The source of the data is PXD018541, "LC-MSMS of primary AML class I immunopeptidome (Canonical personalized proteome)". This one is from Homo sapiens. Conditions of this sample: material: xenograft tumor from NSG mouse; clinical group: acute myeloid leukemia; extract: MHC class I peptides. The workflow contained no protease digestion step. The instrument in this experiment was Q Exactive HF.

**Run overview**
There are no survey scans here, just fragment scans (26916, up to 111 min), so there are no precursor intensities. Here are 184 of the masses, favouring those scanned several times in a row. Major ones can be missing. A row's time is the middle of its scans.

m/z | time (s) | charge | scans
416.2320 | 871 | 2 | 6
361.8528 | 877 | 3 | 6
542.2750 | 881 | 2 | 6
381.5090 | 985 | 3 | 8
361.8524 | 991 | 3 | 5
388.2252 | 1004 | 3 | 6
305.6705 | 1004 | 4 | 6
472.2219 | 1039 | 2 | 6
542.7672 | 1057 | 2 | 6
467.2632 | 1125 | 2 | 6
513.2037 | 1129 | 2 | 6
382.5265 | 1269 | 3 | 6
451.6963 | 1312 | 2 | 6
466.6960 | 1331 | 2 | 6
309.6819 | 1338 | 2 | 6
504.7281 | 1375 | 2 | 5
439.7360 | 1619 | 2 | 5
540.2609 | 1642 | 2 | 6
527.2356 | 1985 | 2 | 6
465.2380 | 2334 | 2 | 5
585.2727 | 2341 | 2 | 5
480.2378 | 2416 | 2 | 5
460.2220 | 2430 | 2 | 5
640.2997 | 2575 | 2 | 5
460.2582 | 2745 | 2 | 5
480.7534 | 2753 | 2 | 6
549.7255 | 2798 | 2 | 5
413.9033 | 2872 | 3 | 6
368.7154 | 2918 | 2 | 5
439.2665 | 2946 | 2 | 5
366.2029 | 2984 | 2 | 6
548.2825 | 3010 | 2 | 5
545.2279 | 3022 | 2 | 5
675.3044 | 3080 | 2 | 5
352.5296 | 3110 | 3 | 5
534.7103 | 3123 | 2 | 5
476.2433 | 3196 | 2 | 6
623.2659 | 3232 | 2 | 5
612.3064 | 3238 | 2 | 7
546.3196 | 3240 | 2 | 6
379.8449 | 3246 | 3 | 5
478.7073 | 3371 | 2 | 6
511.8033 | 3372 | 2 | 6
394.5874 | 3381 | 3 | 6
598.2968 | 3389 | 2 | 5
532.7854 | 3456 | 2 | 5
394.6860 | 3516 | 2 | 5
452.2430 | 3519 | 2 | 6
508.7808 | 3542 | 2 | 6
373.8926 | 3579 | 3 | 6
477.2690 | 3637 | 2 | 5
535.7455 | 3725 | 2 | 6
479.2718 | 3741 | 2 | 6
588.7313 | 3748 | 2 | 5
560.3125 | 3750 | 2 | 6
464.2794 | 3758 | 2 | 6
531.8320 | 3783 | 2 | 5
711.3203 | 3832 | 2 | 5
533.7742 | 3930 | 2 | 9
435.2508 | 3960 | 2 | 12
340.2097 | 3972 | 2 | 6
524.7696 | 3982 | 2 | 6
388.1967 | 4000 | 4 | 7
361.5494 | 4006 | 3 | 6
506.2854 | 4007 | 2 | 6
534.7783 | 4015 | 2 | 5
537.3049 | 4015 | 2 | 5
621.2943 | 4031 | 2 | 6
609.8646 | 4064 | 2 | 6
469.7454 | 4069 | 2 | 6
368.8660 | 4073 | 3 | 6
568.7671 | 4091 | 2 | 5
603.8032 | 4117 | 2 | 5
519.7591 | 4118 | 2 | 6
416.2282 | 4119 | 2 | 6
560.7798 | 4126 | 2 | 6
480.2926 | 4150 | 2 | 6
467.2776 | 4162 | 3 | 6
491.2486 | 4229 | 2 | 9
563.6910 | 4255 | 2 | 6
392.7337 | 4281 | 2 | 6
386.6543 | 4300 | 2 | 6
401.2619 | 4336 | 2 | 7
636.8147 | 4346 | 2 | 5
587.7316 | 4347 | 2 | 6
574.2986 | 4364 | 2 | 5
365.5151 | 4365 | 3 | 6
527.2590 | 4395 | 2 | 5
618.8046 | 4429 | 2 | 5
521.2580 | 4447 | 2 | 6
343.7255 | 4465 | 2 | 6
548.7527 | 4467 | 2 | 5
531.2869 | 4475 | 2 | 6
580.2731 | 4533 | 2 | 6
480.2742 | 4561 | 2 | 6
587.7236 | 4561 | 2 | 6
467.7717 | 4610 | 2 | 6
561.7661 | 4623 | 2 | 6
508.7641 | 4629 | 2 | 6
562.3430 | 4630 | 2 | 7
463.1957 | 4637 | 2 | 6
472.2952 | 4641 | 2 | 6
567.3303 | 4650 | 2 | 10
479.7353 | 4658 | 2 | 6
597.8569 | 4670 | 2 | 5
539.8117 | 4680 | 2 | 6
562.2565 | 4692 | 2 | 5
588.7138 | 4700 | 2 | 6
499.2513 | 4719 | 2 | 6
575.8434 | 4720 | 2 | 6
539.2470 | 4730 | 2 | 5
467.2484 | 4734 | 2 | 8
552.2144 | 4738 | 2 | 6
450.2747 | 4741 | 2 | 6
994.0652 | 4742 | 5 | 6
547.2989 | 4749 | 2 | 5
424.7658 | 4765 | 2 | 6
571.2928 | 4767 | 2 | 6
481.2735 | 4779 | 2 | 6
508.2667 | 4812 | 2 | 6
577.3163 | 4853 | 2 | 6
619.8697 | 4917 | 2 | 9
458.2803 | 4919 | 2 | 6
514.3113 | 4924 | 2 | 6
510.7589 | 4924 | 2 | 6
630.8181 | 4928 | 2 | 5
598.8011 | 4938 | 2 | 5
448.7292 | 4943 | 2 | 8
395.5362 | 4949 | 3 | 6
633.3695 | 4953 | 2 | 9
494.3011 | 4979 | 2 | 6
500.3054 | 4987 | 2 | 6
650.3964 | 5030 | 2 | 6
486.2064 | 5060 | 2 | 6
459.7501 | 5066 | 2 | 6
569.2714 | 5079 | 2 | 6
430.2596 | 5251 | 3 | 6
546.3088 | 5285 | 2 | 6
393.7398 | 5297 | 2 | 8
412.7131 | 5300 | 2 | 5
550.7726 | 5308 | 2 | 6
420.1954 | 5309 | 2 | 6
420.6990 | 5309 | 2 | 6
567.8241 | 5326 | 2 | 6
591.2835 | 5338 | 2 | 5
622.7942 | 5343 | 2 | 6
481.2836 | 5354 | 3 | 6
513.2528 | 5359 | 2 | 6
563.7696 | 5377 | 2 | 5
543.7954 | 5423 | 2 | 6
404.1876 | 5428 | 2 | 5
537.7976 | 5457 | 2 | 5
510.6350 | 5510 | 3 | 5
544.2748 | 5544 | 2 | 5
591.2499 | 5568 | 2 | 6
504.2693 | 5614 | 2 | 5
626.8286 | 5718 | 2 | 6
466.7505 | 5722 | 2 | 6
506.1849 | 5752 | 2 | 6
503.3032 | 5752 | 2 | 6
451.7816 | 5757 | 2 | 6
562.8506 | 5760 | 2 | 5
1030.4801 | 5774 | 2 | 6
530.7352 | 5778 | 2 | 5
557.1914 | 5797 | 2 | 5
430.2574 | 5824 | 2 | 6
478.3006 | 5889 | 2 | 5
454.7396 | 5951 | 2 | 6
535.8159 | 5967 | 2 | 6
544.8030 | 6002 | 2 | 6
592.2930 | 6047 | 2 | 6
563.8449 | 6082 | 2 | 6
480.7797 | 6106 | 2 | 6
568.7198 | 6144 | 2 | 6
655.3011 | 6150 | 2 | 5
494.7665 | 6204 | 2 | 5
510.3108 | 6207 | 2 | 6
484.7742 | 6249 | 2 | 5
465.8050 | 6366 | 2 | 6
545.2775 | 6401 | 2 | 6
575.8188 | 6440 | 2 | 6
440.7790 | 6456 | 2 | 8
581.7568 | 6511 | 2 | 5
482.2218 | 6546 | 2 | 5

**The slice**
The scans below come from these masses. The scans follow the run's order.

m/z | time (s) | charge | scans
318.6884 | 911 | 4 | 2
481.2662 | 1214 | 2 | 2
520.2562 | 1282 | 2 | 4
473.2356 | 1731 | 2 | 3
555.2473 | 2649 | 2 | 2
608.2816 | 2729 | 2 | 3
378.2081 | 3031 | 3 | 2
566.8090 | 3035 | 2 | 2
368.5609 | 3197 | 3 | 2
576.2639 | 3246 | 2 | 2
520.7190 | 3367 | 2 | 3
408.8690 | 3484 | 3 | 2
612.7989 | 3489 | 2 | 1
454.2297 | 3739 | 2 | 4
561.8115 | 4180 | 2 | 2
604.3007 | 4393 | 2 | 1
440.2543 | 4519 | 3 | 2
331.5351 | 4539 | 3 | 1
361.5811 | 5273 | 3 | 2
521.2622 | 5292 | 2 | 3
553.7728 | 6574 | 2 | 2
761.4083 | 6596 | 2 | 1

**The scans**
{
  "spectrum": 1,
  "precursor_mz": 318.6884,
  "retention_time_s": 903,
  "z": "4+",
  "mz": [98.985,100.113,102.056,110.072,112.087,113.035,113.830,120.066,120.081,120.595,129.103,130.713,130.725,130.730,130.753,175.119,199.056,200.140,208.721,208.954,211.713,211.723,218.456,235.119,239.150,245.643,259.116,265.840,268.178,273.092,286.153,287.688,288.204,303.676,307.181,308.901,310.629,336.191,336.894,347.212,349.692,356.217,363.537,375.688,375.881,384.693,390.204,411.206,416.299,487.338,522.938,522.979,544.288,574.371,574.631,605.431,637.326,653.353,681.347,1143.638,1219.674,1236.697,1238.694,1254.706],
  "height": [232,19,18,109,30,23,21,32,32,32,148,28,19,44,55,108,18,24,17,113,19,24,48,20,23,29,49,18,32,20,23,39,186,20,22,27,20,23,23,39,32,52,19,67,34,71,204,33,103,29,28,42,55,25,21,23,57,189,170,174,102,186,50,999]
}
Annotation:
288.204 → y2
1143.638 → y9
681.347 → b5-NH3
110.072 → H immonium
175.119 → y1
416.299 → y3
384.693 → b6-NH3 2+
544.288 → b4-NH3
356.217 → y6 2+
347.212 → y6-H2O 2+
287.688 → y5 2+
349.692 → b5 2+
120.081 → F immonium
268.178 → b2-NH3
112.087 → R-NH3 immonium
487.338 → y4
574.371 → y5
200.140 → y3-NH3 2+
286.153 → b7 3+
102.056 → E immonium
Assignment: KRFEHSAKLR
Conf.: firm

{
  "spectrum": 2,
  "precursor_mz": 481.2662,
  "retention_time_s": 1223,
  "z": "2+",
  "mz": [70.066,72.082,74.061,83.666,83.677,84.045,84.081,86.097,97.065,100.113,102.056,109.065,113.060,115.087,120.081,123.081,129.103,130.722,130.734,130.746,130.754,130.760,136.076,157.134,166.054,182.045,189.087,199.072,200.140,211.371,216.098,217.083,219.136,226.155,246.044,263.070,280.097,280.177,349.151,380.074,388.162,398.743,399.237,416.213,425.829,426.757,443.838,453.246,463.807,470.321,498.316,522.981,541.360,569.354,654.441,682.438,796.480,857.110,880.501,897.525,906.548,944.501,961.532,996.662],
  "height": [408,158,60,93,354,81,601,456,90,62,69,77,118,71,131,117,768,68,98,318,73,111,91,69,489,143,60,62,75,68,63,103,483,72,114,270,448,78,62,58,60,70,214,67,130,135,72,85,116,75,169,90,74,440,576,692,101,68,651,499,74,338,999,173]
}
Annotation:
961.532 → p
682.438 → b7
84.081 → K-NH3 immonium
654.441 → a7
166.054 → y1
86.097 → L/I immonium
280.097 → y2
569.354 → b6
263.070 → y2-NH3
498.316 → b5
72.082 → V immonium
796.480 → b8
470.321 → a5
541.360 → a6
398.743 → b8 2+
102.056 → y1-CH4SO
216.098 → y2-CH4SO
Assignment: GRKGVAINM[Oxidation]
Conf.: firm

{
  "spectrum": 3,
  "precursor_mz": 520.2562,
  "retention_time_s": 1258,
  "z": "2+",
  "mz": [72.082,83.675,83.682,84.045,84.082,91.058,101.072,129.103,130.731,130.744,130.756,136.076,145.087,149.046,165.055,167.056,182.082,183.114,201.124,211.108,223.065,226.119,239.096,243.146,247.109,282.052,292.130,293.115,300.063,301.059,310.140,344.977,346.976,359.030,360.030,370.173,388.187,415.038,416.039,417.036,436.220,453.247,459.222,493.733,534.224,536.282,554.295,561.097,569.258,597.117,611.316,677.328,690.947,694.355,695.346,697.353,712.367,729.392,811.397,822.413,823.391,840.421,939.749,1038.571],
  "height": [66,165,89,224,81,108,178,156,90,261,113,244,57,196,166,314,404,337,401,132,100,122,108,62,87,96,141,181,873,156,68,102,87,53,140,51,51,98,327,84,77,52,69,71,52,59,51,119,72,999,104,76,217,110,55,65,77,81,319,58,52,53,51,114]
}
Annotation:
182.082 → y1
201.124 → a2
811.397 → y7
136.076 → Y immonium
84.045 → E-H2O immonium
293.115 → y2-NH3
101.072 → Q immonium
292.130 → y2-H2O
211.108 → b2-H2O
611.316 → b6-H2O
84.082 → K-NH3 immonium
712.367 → b7-H2O
569.258 → y5
310.140 → y2
72.082 → V immonium
697.353 → y6
840.421 → b8-H2O
453.247 → b4-H2O
388.187 → TGTQ internal
554.295 → b5-H2O
Assignment: EVNKTGTQY
Conf.: firm

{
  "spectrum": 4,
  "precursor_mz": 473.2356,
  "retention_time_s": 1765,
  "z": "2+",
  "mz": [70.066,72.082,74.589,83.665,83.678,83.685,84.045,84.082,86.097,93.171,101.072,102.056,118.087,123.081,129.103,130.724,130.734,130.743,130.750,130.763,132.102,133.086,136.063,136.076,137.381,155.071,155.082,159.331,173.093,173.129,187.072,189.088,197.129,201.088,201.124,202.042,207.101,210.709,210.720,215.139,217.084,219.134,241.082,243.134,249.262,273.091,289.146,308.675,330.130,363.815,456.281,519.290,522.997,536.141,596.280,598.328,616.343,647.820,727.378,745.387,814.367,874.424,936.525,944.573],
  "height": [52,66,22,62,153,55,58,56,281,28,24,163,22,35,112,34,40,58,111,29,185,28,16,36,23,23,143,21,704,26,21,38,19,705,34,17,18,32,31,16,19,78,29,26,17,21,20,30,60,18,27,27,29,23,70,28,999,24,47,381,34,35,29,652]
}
Annotation:
616.343 → y6
201.088 → b2
173.093 → a2
745.387 → y7
86.097 → L/I immonium
132.102 → y1
102.056 → E immonium
219.134 → y2
330.130 → b3
84.045 → E-H2O immonium
70.066 → P immonium
727.378 → y7-H2O
874.424 → y8
814.367 → b8
201.124 → y2-H2O
308.675 → y6 2+
598.328 → y6-H2O
519.290 → y5
Assignment: AEEPRGSSL
Conf.: firm

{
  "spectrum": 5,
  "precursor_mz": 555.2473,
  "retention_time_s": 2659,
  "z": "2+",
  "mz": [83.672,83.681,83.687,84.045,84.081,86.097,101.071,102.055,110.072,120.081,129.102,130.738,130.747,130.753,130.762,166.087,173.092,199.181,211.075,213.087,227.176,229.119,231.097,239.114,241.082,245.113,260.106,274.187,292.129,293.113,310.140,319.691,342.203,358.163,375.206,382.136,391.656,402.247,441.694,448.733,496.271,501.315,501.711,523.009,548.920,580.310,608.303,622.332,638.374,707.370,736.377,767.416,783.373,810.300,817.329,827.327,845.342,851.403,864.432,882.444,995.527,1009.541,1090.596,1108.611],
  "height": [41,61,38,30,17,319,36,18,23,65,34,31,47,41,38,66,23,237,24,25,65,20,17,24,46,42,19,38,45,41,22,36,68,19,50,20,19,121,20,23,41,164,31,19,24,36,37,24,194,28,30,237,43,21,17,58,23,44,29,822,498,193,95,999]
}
Annotation:
166.087 → y1
120.081 → F immonium
827.327 → b7-H2O
241.082 → b2-H2O
851.403 → y7
84.045 → E-H2O immonium
736.377 → y6
622.332 → y5
845.342 → b7
102.055 → a1
231.097 → a2
Assignment: EEDNSRNVF
Conf.: good
Apparently also in the isolation window: ILDEHVQRV, charge 2, m/z 554.81; its peaks: b2 227.176, y2 274.187, b3 342.203, y3 402.247, y4 501.315, b5 608.303, y5 638.374, b6 707.370, y6 767.416, y7 882.444, y8 995.527

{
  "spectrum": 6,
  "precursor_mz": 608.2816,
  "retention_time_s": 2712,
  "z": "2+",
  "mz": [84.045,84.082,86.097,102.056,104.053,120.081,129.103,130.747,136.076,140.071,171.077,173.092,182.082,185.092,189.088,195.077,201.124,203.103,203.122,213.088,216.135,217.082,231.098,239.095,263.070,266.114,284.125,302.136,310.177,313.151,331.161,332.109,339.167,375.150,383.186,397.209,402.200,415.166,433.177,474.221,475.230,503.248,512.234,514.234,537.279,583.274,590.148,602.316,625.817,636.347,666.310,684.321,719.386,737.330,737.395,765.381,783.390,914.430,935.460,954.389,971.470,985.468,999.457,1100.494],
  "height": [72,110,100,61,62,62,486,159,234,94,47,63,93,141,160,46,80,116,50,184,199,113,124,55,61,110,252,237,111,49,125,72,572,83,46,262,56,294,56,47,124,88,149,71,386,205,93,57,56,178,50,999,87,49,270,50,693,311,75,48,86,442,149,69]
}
Annotation:
684.321 → y6
783.390 → y7
985.468 → y9
914.430 → y8
415.166 → b4-H2O
397.209 → y3
284.125 → b3-H2O
302.136 → b3
136.076 → Y immonium
583.274 → y5
216.135 → SK internal
213.088 → b2-H2O
512.234 → y4
331.161 → DSK internal
231.098 → b2
203.103 → a2
310.177 → y2
84.082 → K-NH3 immonium
182.082 → y1
375.150 → TADS internal
201.124 → VT internal
84.045 → E-H2O immonium
514.234 → b5-H2O
173.092 → TA internal
104.053 → M immonium
102.056 → a1
402.200 → ADSK internal
433.177 → b4
765.381 → y7-H2O
666.310 → y6-H2O
313.151 → DSK-H2O internal
Assignment: ETAMVTADSKY
Conf.: firm

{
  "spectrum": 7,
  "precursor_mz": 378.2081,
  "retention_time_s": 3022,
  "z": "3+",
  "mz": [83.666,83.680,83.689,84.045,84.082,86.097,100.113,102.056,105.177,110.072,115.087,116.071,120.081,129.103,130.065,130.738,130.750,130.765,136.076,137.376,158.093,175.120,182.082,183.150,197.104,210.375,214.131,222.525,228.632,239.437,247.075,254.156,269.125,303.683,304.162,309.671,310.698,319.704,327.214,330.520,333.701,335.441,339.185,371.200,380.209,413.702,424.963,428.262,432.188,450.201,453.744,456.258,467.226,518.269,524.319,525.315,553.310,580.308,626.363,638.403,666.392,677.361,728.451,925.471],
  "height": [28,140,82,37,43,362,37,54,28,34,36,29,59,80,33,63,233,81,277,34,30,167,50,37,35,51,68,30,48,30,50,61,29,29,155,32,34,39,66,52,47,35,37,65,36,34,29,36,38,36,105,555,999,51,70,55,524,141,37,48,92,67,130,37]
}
Annotation:
467.226 → y3
456.258 → b4
553.310 → b5
86.097 → L/I immonium
136.076 → Y immonium
175.120 → y1
304.162 → y2
580.308 → y4
666.392 → b6
214.131 → b2
677.361 → y5
327.214 → b3
525.315 → a5
102.056 → E immonium
228.632 → b4 2+
638.403 → a6
333.701 → b6 2+
339.185 → y5 2+
84.045 → E-H2O immonium
428.262 → a4
450.201 → y3-NH3
197.104 → b2-NH3
158.093 → y1-NH3
Assignment: GRLEPLYER
Conf.: firm

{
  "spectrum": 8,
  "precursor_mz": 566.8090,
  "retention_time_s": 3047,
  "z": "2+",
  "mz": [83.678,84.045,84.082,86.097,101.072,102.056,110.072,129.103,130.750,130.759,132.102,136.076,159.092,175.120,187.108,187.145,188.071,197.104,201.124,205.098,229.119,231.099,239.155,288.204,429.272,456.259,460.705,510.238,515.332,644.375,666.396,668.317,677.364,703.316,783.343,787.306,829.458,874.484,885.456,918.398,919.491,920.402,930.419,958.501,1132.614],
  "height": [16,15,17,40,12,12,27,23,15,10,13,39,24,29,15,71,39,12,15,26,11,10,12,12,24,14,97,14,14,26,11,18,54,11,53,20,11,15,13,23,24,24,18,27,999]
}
The same neutral mass as scan 7, at another charge and at about the same time. Recurring here: that scan's b4, b6, y1 and y5.
Annotation:
1132.614 → p
677.364 → y5
86.097 → L/I immonium
136.076 → Y immonium
175.120 → y1
958.501 → b8
919.491 → y7
84.045 → E-H2O immonium
456.259 → b4
102.056 → E immonium
197.104 → b2-NH3
666.396 → b6
829.458 → b7
Assignment: GRLEPLYER
Conf.: good

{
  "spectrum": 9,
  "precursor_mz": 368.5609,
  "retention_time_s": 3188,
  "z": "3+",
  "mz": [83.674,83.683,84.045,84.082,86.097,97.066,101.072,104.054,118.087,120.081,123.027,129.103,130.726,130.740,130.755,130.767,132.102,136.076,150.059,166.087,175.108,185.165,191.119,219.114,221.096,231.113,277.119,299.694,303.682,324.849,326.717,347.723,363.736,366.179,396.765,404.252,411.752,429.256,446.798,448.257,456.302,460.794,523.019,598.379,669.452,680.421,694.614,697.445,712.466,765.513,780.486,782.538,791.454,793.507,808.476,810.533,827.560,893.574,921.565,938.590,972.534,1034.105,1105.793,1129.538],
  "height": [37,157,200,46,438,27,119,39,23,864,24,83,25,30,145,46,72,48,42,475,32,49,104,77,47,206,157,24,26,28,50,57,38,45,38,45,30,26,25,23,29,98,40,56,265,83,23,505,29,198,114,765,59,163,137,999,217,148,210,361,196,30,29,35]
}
Annotation:
810.533 → b7
120.081 → F immonium
782.538 → a7
697.445 → b6
166.087 → y1
86.097 → L/I immonium
938.590 → b8
669.452 → a6
921.565 → b8-NH3
84.045 → Q-NH3 immonium
793.507 → b7-NH3
277.119 → y2-NH3
101.072 → Q immonium
460.794 → b8-H2O 2+
680.421 → b6-NH3
598.379 → b5
84.082 → K-NH3 immonium
396.765 → b7-H2O 2+
299.694 → b5 2+
Assignment: KRKGQVIQF
Conf.: firm

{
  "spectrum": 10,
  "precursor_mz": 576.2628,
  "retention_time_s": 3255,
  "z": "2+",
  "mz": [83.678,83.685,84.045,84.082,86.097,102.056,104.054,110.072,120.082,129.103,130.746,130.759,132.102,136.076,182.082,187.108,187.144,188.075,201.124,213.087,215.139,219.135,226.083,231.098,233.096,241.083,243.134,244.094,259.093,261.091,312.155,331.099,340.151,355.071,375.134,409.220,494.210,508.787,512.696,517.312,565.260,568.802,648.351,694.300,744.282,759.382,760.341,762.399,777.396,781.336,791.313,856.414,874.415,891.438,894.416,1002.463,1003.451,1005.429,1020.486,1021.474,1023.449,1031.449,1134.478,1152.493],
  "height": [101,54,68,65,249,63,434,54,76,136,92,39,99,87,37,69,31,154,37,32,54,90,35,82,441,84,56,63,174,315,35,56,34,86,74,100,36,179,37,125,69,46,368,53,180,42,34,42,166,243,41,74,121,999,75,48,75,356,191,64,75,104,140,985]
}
Annotation:
891.438 → y7
233.096 → a2
104.054 → M immonium
648.351 → y5
261.091 → b2
86.097 → L/I immonium
1020.486 → y8
777.396 → y6
517.312 → y4
874.415 → y7-NH3
132.102 → y1
1003.451 → y8-NH3
375.134 → b3
84.045 → E-H2O immonium
102.056 → E immonium
244.094 → EN internal
243.134 → y2-NH3
1002.463 → y8-H2O
759.382 → y6-H2O
791.313 → b6
226.083 → EN-H2O internal
Assignment: MENEMRTQL
Conf.: firm

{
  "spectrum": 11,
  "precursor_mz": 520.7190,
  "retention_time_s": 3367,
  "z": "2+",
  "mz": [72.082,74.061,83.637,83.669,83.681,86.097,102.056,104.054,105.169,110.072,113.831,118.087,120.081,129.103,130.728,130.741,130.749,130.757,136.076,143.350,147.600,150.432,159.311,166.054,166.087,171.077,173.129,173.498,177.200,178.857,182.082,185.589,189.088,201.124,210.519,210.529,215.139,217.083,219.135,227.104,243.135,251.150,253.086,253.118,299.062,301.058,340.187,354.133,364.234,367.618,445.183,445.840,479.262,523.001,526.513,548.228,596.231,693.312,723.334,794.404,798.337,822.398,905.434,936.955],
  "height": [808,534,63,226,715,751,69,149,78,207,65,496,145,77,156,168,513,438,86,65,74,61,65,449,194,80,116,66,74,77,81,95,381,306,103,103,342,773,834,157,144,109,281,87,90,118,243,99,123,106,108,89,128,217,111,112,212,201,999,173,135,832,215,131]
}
Annotation:
217.083 → b2
86.097 → L/I immonium
74.061 → T immonium
166.054 → y1
189.088 → a2
253.086 → y2
340.187 → PEL internal
693.312 → y6
104.054 → M immonium
354.133 → y3
102.056 → E immonium
Assignment: SEMPELTSM[Oxidation]
Conf.: firm

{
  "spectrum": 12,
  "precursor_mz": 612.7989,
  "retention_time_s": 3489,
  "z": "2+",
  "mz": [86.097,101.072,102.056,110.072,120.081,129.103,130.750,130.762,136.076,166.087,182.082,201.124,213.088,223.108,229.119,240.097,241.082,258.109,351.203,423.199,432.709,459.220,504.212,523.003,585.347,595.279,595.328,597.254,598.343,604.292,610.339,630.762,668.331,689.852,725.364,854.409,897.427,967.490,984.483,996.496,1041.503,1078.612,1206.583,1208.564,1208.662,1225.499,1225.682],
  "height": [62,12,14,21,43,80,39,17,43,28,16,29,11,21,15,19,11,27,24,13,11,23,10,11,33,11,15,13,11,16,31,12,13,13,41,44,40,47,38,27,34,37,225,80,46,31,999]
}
Annotation:
86.097 → L/I immonium
967.490 → y8
854.409 → y7
120.081 → F immonium
725.364 → y6
984.483 → b8-H2O
1041.503 → b9-H2O
610.339 → y5
166.087 → y1
258.109 → b2
351.203 → y3
223.108 → y2
240.097 → b2-H2O
604.292 → p-NH3 2+
102.056 → E immonium
597.254 → b5-H2O
101.072 → a1
241.082 → b2-NH3
504.212 → EDKM internal
Assignment: QEIEDKMKGF
Conf.: firm

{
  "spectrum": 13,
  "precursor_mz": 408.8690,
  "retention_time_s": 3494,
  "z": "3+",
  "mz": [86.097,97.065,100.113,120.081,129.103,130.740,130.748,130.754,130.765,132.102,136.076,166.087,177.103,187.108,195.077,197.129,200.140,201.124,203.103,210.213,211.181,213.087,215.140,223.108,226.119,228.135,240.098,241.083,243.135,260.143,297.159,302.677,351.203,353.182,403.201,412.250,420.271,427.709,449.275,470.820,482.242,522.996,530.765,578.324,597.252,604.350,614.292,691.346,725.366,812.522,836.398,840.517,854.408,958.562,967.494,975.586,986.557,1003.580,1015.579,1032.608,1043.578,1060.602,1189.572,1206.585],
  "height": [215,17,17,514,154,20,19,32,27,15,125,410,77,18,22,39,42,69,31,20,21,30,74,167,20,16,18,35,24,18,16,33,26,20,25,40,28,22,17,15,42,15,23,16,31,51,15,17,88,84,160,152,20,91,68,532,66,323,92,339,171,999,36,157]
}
Same neutral mass as scan 12, in a different charge state and at about the same time. Shared peaks include scan 12's y1, y2, y3, y6, y7 and y8.
Annotation:
120.081 → F immonium
166.087 → y1
86.097 → L/I immonium
223.108 → y2
836.398 → y7-H2O
725.366 → y6
967.494 → y8
482.242 → y4
241.083 → b2-NH3
597.252 → b5-H2O
351.203 → y3
427.709 → y7 2+
353.182 → b3-H2O
854.408 → y7
240.098 → b2-H2O
297.159 → y5-NH3 2+
Assignment: QEIEDKMKGF
Conf.: firm

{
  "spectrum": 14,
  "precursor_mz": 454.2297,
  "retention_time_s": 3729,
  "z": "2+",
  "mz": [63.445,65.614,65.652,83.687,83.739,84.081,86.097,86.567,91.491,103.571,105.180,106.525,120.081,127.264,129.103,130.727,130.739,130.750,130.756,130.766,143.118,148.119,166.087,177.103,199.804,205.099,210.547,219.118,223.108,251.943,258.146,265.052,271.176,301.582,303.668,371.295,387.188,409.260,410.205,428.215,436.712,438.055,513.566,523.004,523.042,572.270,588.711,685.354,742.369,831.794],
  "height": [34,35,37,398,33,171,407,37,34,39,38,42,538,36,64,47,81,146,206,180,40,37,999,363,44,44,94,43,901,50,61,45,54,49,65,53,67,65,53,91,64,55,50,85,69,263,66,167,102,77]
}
Annotation:
166.087 → y1
223.108 → y2
120.081 → F immonium
86.097 → L/I immonium
572.270 → b6
84.081 → K-NH3 immonium
685.354 → b7
742.369 → b8
387.188 → b3
258.146 → b2
205.099 → y2-H2O
Assignment: KEEGAGLGF
Conf.: firm

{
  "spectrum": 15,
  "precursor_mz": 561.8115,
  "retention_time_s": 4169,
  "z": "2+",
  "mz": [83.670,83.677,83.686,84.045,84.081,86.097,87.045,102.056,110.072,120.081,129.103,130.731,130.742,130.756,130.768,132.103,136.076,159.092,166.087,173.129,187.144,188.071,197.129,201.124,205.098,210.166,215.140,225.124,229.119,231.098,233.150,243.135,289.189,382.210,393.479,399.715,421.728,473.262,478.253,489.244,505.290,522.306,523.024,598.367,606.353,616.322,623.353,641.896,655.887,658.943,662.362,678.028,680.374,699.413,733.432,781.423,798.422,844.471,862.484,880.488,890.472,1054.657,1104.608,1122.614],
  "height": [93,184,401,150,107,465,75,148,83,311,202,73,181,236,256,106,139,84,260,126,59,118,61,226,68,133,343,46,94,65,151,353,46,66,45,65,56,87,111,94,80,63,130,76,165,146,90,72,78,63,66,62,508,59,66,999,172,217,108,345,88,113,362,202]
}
Annotation:
781.423 → y7
680.374 → y6
86.097 → L/I immonium
243.135 → b2
880.488 → y8
215.140 → a2
120.081 → F immonium
166.087 → y1
201.124 → VT internal
1122.614 → p
84.045 → E-H2O immonium
102.056 → a1
173.129 → VT-CO internal
862.484 → y8-H2O
623.353 → y5
382.210 → y7-H2O 2+
662.362 → y6-H2O
522.306 → y4
225.124 → b2-H2O
Assignment: ELVTGTVRTF
Conf.: firm

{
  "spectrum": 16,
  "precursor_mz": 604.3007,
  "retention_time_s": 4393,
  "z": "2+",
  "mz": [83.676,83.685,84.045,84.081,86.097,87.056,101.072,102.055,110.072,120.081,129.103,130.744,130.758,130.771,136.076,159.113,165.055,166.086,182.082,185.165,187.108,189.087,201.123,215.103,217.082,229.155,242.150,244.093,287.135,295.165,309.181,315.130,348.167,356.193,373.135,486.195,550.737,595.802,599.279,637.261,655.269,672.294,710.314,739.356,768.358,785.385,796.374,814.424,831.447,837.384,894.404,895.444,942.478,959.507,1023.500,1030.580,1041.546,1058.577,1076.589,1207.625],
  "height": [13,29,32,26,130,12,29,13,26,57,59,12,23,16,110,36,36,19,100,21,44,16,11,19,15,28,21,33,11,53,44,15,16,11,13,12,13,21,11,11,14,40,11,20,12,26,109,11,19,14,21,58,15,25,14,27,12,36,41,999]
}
Annotation:
86.097 → L/I immonium
136.076 → Y immonium
182.082 → y1
295.165 → y2
187.108 → b2
672.294 → b6
159.113 → a2
84.045 → E-H2O immonium
101.072 → Q immonium
785.385 → b7
655.269 → b6-NH3
102.055 → E immonium
486.195 → NENQ internal
87.056 → N immonium
768.358 → b7-NH3
356.193 → NQL internal
Assignment: SVNENQLQLY
Conf.: firm

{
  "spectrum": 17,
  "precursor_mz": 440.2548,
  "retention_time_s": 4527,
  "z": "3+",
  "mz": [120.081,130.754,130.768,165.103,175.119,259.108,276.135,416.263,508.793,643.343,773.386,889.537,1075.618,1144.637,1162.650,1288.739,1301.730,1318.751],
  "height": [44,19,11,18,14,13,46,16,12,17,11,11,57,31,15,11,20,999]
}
Annotation:
1318.751 → p
1075.618 → y8
120.081 → F immonium
1144.637 → b9
643.343 → b5
416.263 → y3
175.119 → y1
508.793 → b8 2+
773.386 → b6-NH3
889.537 → y7
Assignment: SRWGRFLLQR
Conf.: firm

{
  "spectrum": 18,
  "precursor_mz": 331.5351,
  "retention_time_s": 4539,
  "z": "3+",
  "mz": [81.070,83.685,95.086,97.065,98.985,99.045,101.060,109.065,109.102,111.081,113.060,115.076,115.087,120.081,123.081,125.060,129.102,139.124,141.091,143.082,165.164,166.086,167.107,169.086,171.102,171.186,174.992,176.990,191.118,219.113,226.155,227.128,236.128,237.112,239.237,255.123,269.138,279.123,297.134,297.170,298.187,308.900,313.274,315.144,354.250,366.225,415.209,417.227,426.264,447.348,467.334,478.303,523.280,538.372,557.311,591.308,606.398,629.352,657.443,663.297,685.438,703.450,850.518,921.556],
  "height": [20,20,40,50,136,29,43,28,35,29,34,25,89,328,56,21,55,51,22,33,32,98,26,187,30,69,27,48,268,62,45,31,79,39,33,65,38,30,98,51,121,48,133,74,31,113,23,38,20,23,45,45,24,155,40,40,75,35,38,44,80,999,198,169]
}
Annotation:
703.450 → y6
120.081 → F immonium
850.518 → y7
921.556 → y8
538.372 → PKKLA internal
166.086 → y1
115.087 → a2
606.398 → y5
219.113 → y2-H2O
478.303 → y4
467.334 → PKKL internal
143.082 → b2
354.250 → PKK internal
Assignment: AAFPKKLAF
Conf.: firm

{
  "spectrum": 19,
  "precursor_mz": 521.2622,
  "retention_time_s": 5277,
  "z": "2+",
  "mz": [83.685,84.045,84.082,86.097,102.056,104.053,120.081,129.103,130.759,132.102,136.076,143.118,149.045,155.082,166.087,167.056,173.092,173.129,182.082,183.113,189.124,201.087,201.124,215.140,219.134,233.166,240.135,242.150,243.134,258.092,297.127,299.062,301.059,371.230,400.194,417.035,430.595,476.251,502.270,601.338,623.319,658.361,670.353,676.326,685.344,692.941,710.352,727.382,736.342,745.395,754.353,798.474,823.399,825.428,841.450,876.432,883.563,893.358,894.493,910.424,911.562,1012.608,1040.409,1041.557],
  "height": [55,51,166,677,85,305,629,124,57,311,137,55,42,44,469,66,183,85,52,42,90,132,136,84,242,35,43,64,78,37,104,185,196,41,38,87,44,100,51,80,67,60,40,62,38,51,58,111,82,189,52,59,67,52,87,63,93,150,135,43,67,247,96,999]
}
Annotation:
86.097 → L/I immonium
120.081 → F immonium
166.087 → y1
104.053 → M immonium
745.395 → b7
84.082 → K-NH3 immonium
727.382 → b7-H2O
297.127 → y2
102.056 → E immonium
601.338 → b5
876.432 → b8
658.361 → b6
502.270 → b4
84.045 → E-H2O immonium
240.135 → b2-H2O
371.230 → b3
Assignment: KEIMVGSMF
Conf.: good

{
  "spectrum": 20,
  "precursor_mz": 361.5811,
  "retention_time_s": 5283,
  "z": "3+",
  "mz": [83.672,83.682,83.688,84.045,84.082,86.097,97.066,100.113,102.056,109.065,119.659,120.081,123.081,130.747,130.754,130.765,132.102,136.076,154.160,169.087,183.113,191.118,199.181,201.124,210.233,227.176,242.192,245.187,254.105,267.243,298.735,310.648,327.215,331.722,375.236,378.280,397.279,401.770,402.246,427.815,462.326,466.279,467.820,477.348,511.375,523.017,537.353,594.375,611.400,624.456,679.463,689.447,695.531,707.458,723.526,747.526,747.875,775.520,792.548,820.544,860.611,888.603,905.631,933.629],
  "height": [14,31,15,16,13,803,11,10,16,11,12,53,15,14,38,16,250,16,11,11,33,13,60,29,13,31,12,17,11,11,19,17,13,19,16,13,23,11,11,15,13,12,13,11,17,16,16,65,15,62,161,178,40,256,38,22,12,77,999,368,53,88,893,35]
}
Annotation:
86.097 → L/I immonium
820.544 → b7-H2O
707.458 → b6-H2O
132.102 → y1
594.375 → b5-H2O
933.629 → b8-H2O
227.176 → y2-H2O
201.124 → a2
511.375 → RKIL internal
245.187 → y2
84.045 → E-H2O immonium
102.056 → a1
427.815 → y7 2+
84.082 → K-NH3 immonium
378.280 → y6 2+
466.279 → b4-H2O
477.348 → y8 2+
Assignment: EVVRKILLL
Conf.: good

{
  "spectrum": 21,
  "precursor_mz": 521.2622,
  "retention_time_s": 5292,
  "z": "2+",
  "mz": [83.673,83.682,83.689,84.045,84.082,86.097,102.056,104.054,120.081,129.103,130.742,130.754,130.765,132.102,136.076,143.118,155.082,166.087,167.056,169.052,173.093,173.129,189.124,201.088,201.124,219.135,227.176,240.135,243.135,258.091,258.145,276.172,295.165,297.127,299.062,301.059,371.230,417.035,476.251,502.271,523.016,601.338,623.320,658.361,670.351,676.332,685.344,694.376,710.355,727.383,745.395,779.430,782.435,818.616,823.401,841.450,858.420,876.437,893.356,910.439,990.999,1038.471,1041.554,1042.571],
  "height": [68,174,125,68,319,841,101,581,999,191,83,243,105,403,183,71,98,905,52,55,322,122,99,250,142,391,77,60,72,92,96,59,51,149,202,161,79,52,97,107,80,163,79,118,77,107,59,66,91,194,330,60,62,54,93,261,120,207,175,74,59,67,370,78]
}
The same precursor as scan 19 and at about the same time. Recurring here: that scan's b3, b4, b5, b6, b7, b8, y1 and y2.
Annotation:
120.081 → F immonium
166.087 → y1
86.097 → L/I immonium
104.054 → M immonium
745.395 → b7
84.082 → K-NH3 immonium
876.437 → b8
727.383 → b7-H2O
601.338 → b5
297.127 → y2
858.420 → b8-H2O
658.361 → b6
502.271 → b4
102.056 → E immonium
258.145 → b2
371.230 → b3
243.135 → EI internal
84.045 → E-H2O immonium
240.135 → b2-H2O
Assignment: KEIMVGSMF
Conf.: good

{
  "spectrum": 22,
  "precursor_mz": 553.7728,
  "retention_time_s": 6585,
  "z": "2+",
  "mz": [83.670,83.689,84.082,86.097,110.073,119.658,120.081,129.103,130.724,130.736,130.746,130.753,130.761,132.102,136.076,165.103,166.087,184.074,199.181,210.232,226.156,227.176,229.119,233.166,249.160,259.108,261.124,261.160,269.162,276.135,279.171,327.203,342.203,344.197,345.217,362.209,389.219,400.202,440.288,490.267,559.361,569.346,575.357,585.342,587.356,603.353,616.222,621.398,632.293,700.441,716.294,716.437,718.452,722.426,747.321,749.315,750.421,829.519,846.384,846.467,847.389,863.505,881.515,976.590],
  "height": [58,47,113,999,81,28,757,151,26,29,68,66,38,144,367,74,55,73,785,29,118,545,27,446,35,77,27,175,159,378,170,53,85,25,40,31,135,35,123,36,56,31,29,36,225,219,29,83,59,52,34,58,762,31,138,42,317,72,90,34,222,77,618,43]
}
Annotation:
86.097 → L/I immonium
120.081 → F immonium
233.166 → a2
261.160 → b2
269.162 → y2
132.102 → y1
747.321 → y6
846.384 → y7
110.073 → H immonium
632.293 → y5
400.202 → y3
Assignment: FLVDMTMHL
Conf.: firm
Apparently also in the isolation window: ILYPKTLFL, charge 2, m/z 554.34; its peaks: b2 227.176, y2 279.171, y5 621.398, b6 716.437, y6 718.452, b7 829.519, y7 881.515, b8 976.590

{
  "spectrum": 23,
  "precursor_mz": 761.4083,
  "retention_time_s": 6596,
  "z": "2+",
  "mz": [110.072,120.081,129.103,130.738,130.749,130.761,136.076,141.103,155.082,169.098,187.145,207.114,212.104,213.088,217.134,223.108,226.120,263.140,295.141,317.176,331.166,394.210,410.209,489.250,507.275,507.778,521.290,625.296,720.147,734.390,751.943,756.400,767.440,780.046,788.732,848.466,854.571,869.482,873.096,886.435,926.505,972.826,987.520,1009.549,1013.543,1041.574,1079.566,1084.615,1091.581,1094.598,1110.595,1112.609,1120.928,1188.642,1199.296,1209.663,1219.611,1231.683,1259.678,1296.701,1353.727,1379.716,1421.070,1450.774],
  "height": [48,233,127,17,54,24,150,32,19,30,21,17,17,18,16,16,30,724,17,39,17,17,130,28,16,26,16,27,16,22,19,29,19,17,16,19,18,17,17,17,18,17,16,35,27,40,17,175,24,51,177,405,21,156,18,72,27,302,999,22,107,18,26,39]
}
Annotation:
1259.678 → b13
263.140 → y2
1112.609 → b12
1231.683 → a13
120.081 → F immonium
1110.595 → y10
1084.615 → a12
410.209 → y3
1353.727 → y13
1209.663 → y11
1094.598 → b12-H2O
1450.774 → y14
1009.549 → y9
141.103 → a2
169.098 → b2
226.120 → b3
756.400 → b8
1013.543 → b11
1296.701 → y12
155.082 → PG internal
926.505 → b10
295.141 → b4-H2O
869.482 → b9
394.210 → b5-H2O
507.275 → b11 2+
Assignment: APGSVTSRLGSVFPF
Conf.: firm

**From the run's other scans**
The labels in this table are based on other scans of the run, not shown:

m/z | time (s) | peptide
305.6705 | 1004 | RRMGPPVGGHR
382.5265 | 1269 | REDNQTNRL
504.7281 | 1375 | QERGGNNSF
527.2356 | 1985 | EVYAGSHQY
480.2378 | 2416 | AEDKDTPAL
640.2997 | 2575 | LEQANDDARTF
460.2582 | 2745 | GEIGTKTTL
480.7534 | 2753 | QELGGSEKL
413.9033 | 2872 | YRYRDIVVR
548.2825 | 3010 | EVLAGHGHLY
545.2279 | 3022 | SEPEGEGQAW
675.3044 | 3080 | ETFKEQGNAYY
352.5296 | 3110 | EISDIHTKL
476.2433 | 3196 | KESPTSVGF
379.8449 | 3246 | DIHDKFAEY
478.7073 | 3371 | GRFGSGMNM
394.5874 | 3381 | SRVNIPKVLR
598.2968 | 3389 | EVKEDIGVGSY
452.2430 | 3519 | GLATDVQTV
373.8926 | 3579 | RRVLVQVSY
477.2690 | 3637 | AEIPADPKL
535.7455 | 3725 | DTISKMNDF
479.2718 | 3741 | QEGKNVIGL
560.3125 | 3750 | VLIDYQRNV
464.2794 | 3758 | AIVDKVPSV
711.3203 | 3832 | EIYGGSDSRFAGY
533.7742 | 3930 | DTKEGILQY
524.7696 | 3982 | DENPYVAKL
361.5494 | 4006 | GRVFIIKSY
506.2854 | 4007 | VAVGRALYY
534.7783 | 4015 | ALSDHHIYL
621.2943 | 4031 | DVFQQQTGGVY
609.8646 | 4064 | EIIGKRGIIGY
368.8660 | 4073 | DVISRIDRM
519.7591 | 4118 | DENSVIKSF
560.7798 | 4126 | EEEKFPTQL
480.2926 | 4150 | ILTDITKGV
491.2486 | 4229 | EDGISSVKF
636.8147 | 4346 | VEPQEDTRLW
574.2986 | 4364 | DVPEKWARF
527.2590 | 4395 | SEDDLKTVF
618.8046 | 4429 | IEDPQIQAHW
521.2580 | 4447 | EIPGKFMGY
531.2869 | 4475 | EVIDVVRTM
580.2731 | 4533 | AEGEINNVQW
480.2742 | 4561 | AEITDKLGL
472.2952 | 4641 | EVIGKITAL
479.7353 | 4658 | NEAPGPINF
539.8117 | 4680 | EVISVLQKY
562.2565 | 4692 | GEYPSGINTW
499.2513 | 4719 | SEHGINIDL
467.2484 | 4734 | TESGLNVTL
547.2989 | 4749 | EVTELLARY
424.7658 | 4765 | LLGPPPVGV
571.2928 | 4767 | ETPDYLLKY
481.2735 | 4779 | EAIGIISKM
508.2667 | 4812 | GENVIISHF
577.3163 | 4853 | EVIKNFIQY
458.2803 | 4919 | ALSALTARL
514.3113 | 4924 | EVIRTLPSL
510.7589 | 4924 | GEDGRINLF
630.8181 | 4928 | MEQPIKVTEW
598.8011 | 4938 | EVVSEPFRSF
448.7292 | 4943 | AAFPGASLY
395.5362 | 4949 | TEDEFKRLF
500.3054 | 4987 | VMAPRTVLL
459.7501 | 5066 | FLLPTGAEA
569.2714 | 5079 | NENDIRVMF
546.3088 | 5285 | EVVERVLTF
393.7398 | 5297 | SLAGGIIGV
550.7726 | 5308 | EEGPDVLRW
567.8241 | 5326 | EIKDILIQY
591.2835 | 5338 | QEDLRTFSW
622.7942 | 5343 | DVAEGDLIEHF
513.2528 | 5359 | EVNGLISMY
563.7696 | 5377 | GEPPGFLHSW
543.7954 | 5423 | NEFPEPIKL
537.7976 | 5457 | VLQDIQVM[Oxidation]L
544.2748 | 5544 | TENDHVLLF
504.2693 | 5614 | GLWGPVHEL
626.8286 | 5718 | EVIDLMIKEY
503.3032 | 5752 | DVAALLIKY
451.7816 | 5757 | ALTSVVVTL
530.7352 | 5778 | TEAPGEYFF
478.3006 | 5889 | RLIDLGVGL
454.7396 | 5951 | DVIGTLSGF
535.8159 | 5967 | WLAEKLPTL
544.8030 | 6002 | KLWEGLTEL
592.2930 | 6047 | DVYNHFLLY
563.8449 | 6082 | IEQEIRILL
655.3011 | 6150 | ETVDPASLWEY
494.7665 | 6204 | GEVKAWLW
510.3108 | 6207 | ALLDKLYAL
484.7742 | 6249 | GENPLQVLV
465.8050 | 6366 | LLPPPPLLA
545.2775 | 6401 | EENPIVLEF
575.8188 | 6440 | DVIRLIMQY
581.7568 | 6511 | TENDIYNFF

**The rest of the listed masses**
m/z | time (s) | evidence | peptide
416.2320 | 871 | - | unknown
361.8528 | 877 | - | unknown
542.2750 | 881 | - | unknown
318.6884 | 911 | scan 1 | KRFEHSAKLR
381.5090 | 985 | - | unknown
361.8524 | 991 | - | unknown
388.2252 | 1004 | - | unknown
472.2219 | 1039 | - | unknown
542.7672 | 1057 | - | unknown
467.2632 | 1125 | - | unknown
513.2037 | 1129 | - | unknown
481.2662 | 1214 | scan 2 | GRKGVAINM[Oxidation]
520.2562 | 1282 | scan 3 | EVNKTGTQY
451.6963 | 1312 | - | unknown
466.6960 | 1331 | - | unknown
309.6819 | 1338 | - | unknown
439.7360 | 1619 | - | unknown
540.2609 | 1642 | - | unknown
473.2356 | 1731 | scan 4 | AEEPRGSSL
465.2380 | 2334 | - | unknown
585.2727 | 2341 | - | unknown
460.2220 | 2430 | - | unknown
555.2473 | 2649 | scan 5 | EEDNSRNVF
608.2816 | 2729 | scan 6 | ETAMVTADSKY
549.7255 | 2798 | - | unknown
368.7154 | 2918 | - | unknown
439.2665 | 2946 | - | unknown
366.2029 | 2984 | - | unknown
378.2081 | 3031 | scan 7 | GRLEPLYER
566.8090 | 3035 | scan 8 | GRLEPLYER
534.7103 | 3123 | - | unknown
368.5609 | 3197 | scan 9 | KRKGQVIQF
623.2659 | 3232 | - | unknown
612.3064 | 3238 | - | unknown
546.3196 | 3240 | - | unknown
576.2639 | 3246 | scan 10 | MENEMRTQL
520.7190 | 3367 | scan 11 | SEMPELTSM[Oxidation]
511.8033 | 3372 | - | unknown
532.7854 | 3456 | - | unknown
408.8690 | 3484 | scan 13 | QEIEDKMKGF
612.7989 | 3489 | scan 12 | QEIEDKMKGF
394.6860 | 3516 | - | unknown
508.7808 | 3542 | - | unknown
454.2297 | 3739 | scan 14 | KEEGAGLGF
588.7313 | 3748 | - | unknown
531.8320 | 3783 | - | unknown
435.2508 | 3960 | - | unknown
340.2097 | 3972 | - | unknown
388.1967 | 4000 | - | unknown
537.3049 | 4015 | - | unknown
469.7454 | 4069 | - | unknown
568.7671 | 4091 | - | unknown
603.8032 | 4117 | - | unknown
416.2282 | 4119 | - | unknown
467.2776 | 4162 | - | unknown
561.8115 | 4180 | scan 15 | ELVTGTVRTF
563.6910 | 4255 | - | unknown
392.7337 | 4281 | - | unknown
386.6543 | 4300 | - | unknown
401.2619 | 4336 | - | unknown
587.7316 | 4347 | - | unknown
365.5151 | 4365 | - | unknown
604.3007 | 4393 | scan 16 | SVNENQLQLY
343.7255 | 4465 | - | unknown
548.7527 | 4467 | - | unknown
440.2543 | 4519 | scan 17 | SRWGRFLLQR
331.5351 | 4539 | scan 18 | AAFPKKLAF
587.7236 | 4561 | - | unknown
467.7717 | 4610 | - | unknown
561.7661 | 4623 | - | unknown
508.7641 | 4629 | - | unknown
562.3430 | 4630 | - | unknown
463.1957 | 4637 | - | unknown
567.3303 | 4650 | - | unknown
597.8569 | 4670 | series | probably an ethoxylated polymer, one of a series 44.026 Da apart in neutral mass
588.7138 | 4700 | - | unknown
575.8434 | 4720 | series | probably an ethoxylated polymer, one of a series 44.026 Da apart in neutral mass
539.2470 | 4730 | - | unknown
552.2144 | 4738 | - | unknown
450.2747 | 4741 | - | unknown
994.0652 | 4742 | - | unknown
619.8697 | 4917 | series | probably an ethoxylated polymer, one of a series 44.026 Da apart in neutral mass
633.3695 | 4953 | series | probably an ethoxylated polymer, one of a series 44.026 Da apart in neutral mass
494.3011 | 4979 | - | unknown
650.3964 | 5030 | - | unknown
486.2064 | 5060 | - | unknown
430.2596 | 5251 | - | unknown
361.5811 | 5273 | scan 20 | EVVRKILLL
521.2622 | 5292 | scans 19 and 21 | KEIMVGSMF
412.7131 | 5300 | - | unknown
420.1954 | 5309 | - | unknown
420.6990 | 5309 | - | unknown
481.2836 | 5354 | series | probably an ethoxylated polymer, one of a series 44.026 Da apart in neutral mass
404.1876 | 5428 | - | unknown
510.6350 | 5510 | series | probably an ethoxylated polymer, one of a series 44.026 Da apart in neutral mass
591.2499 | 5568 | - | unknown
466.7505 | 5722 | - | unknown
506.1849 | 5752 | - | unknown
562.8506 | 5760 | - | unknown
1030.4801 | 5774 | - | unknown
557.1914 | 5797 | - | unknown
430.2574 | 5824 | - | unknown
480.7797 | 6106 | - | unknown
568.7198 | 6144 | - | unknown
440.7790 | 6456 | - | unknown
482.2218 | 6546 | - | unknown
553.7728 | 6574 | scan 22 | FLVDMTMHL
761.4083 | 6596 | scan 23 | APGSVTSRLGSVFPF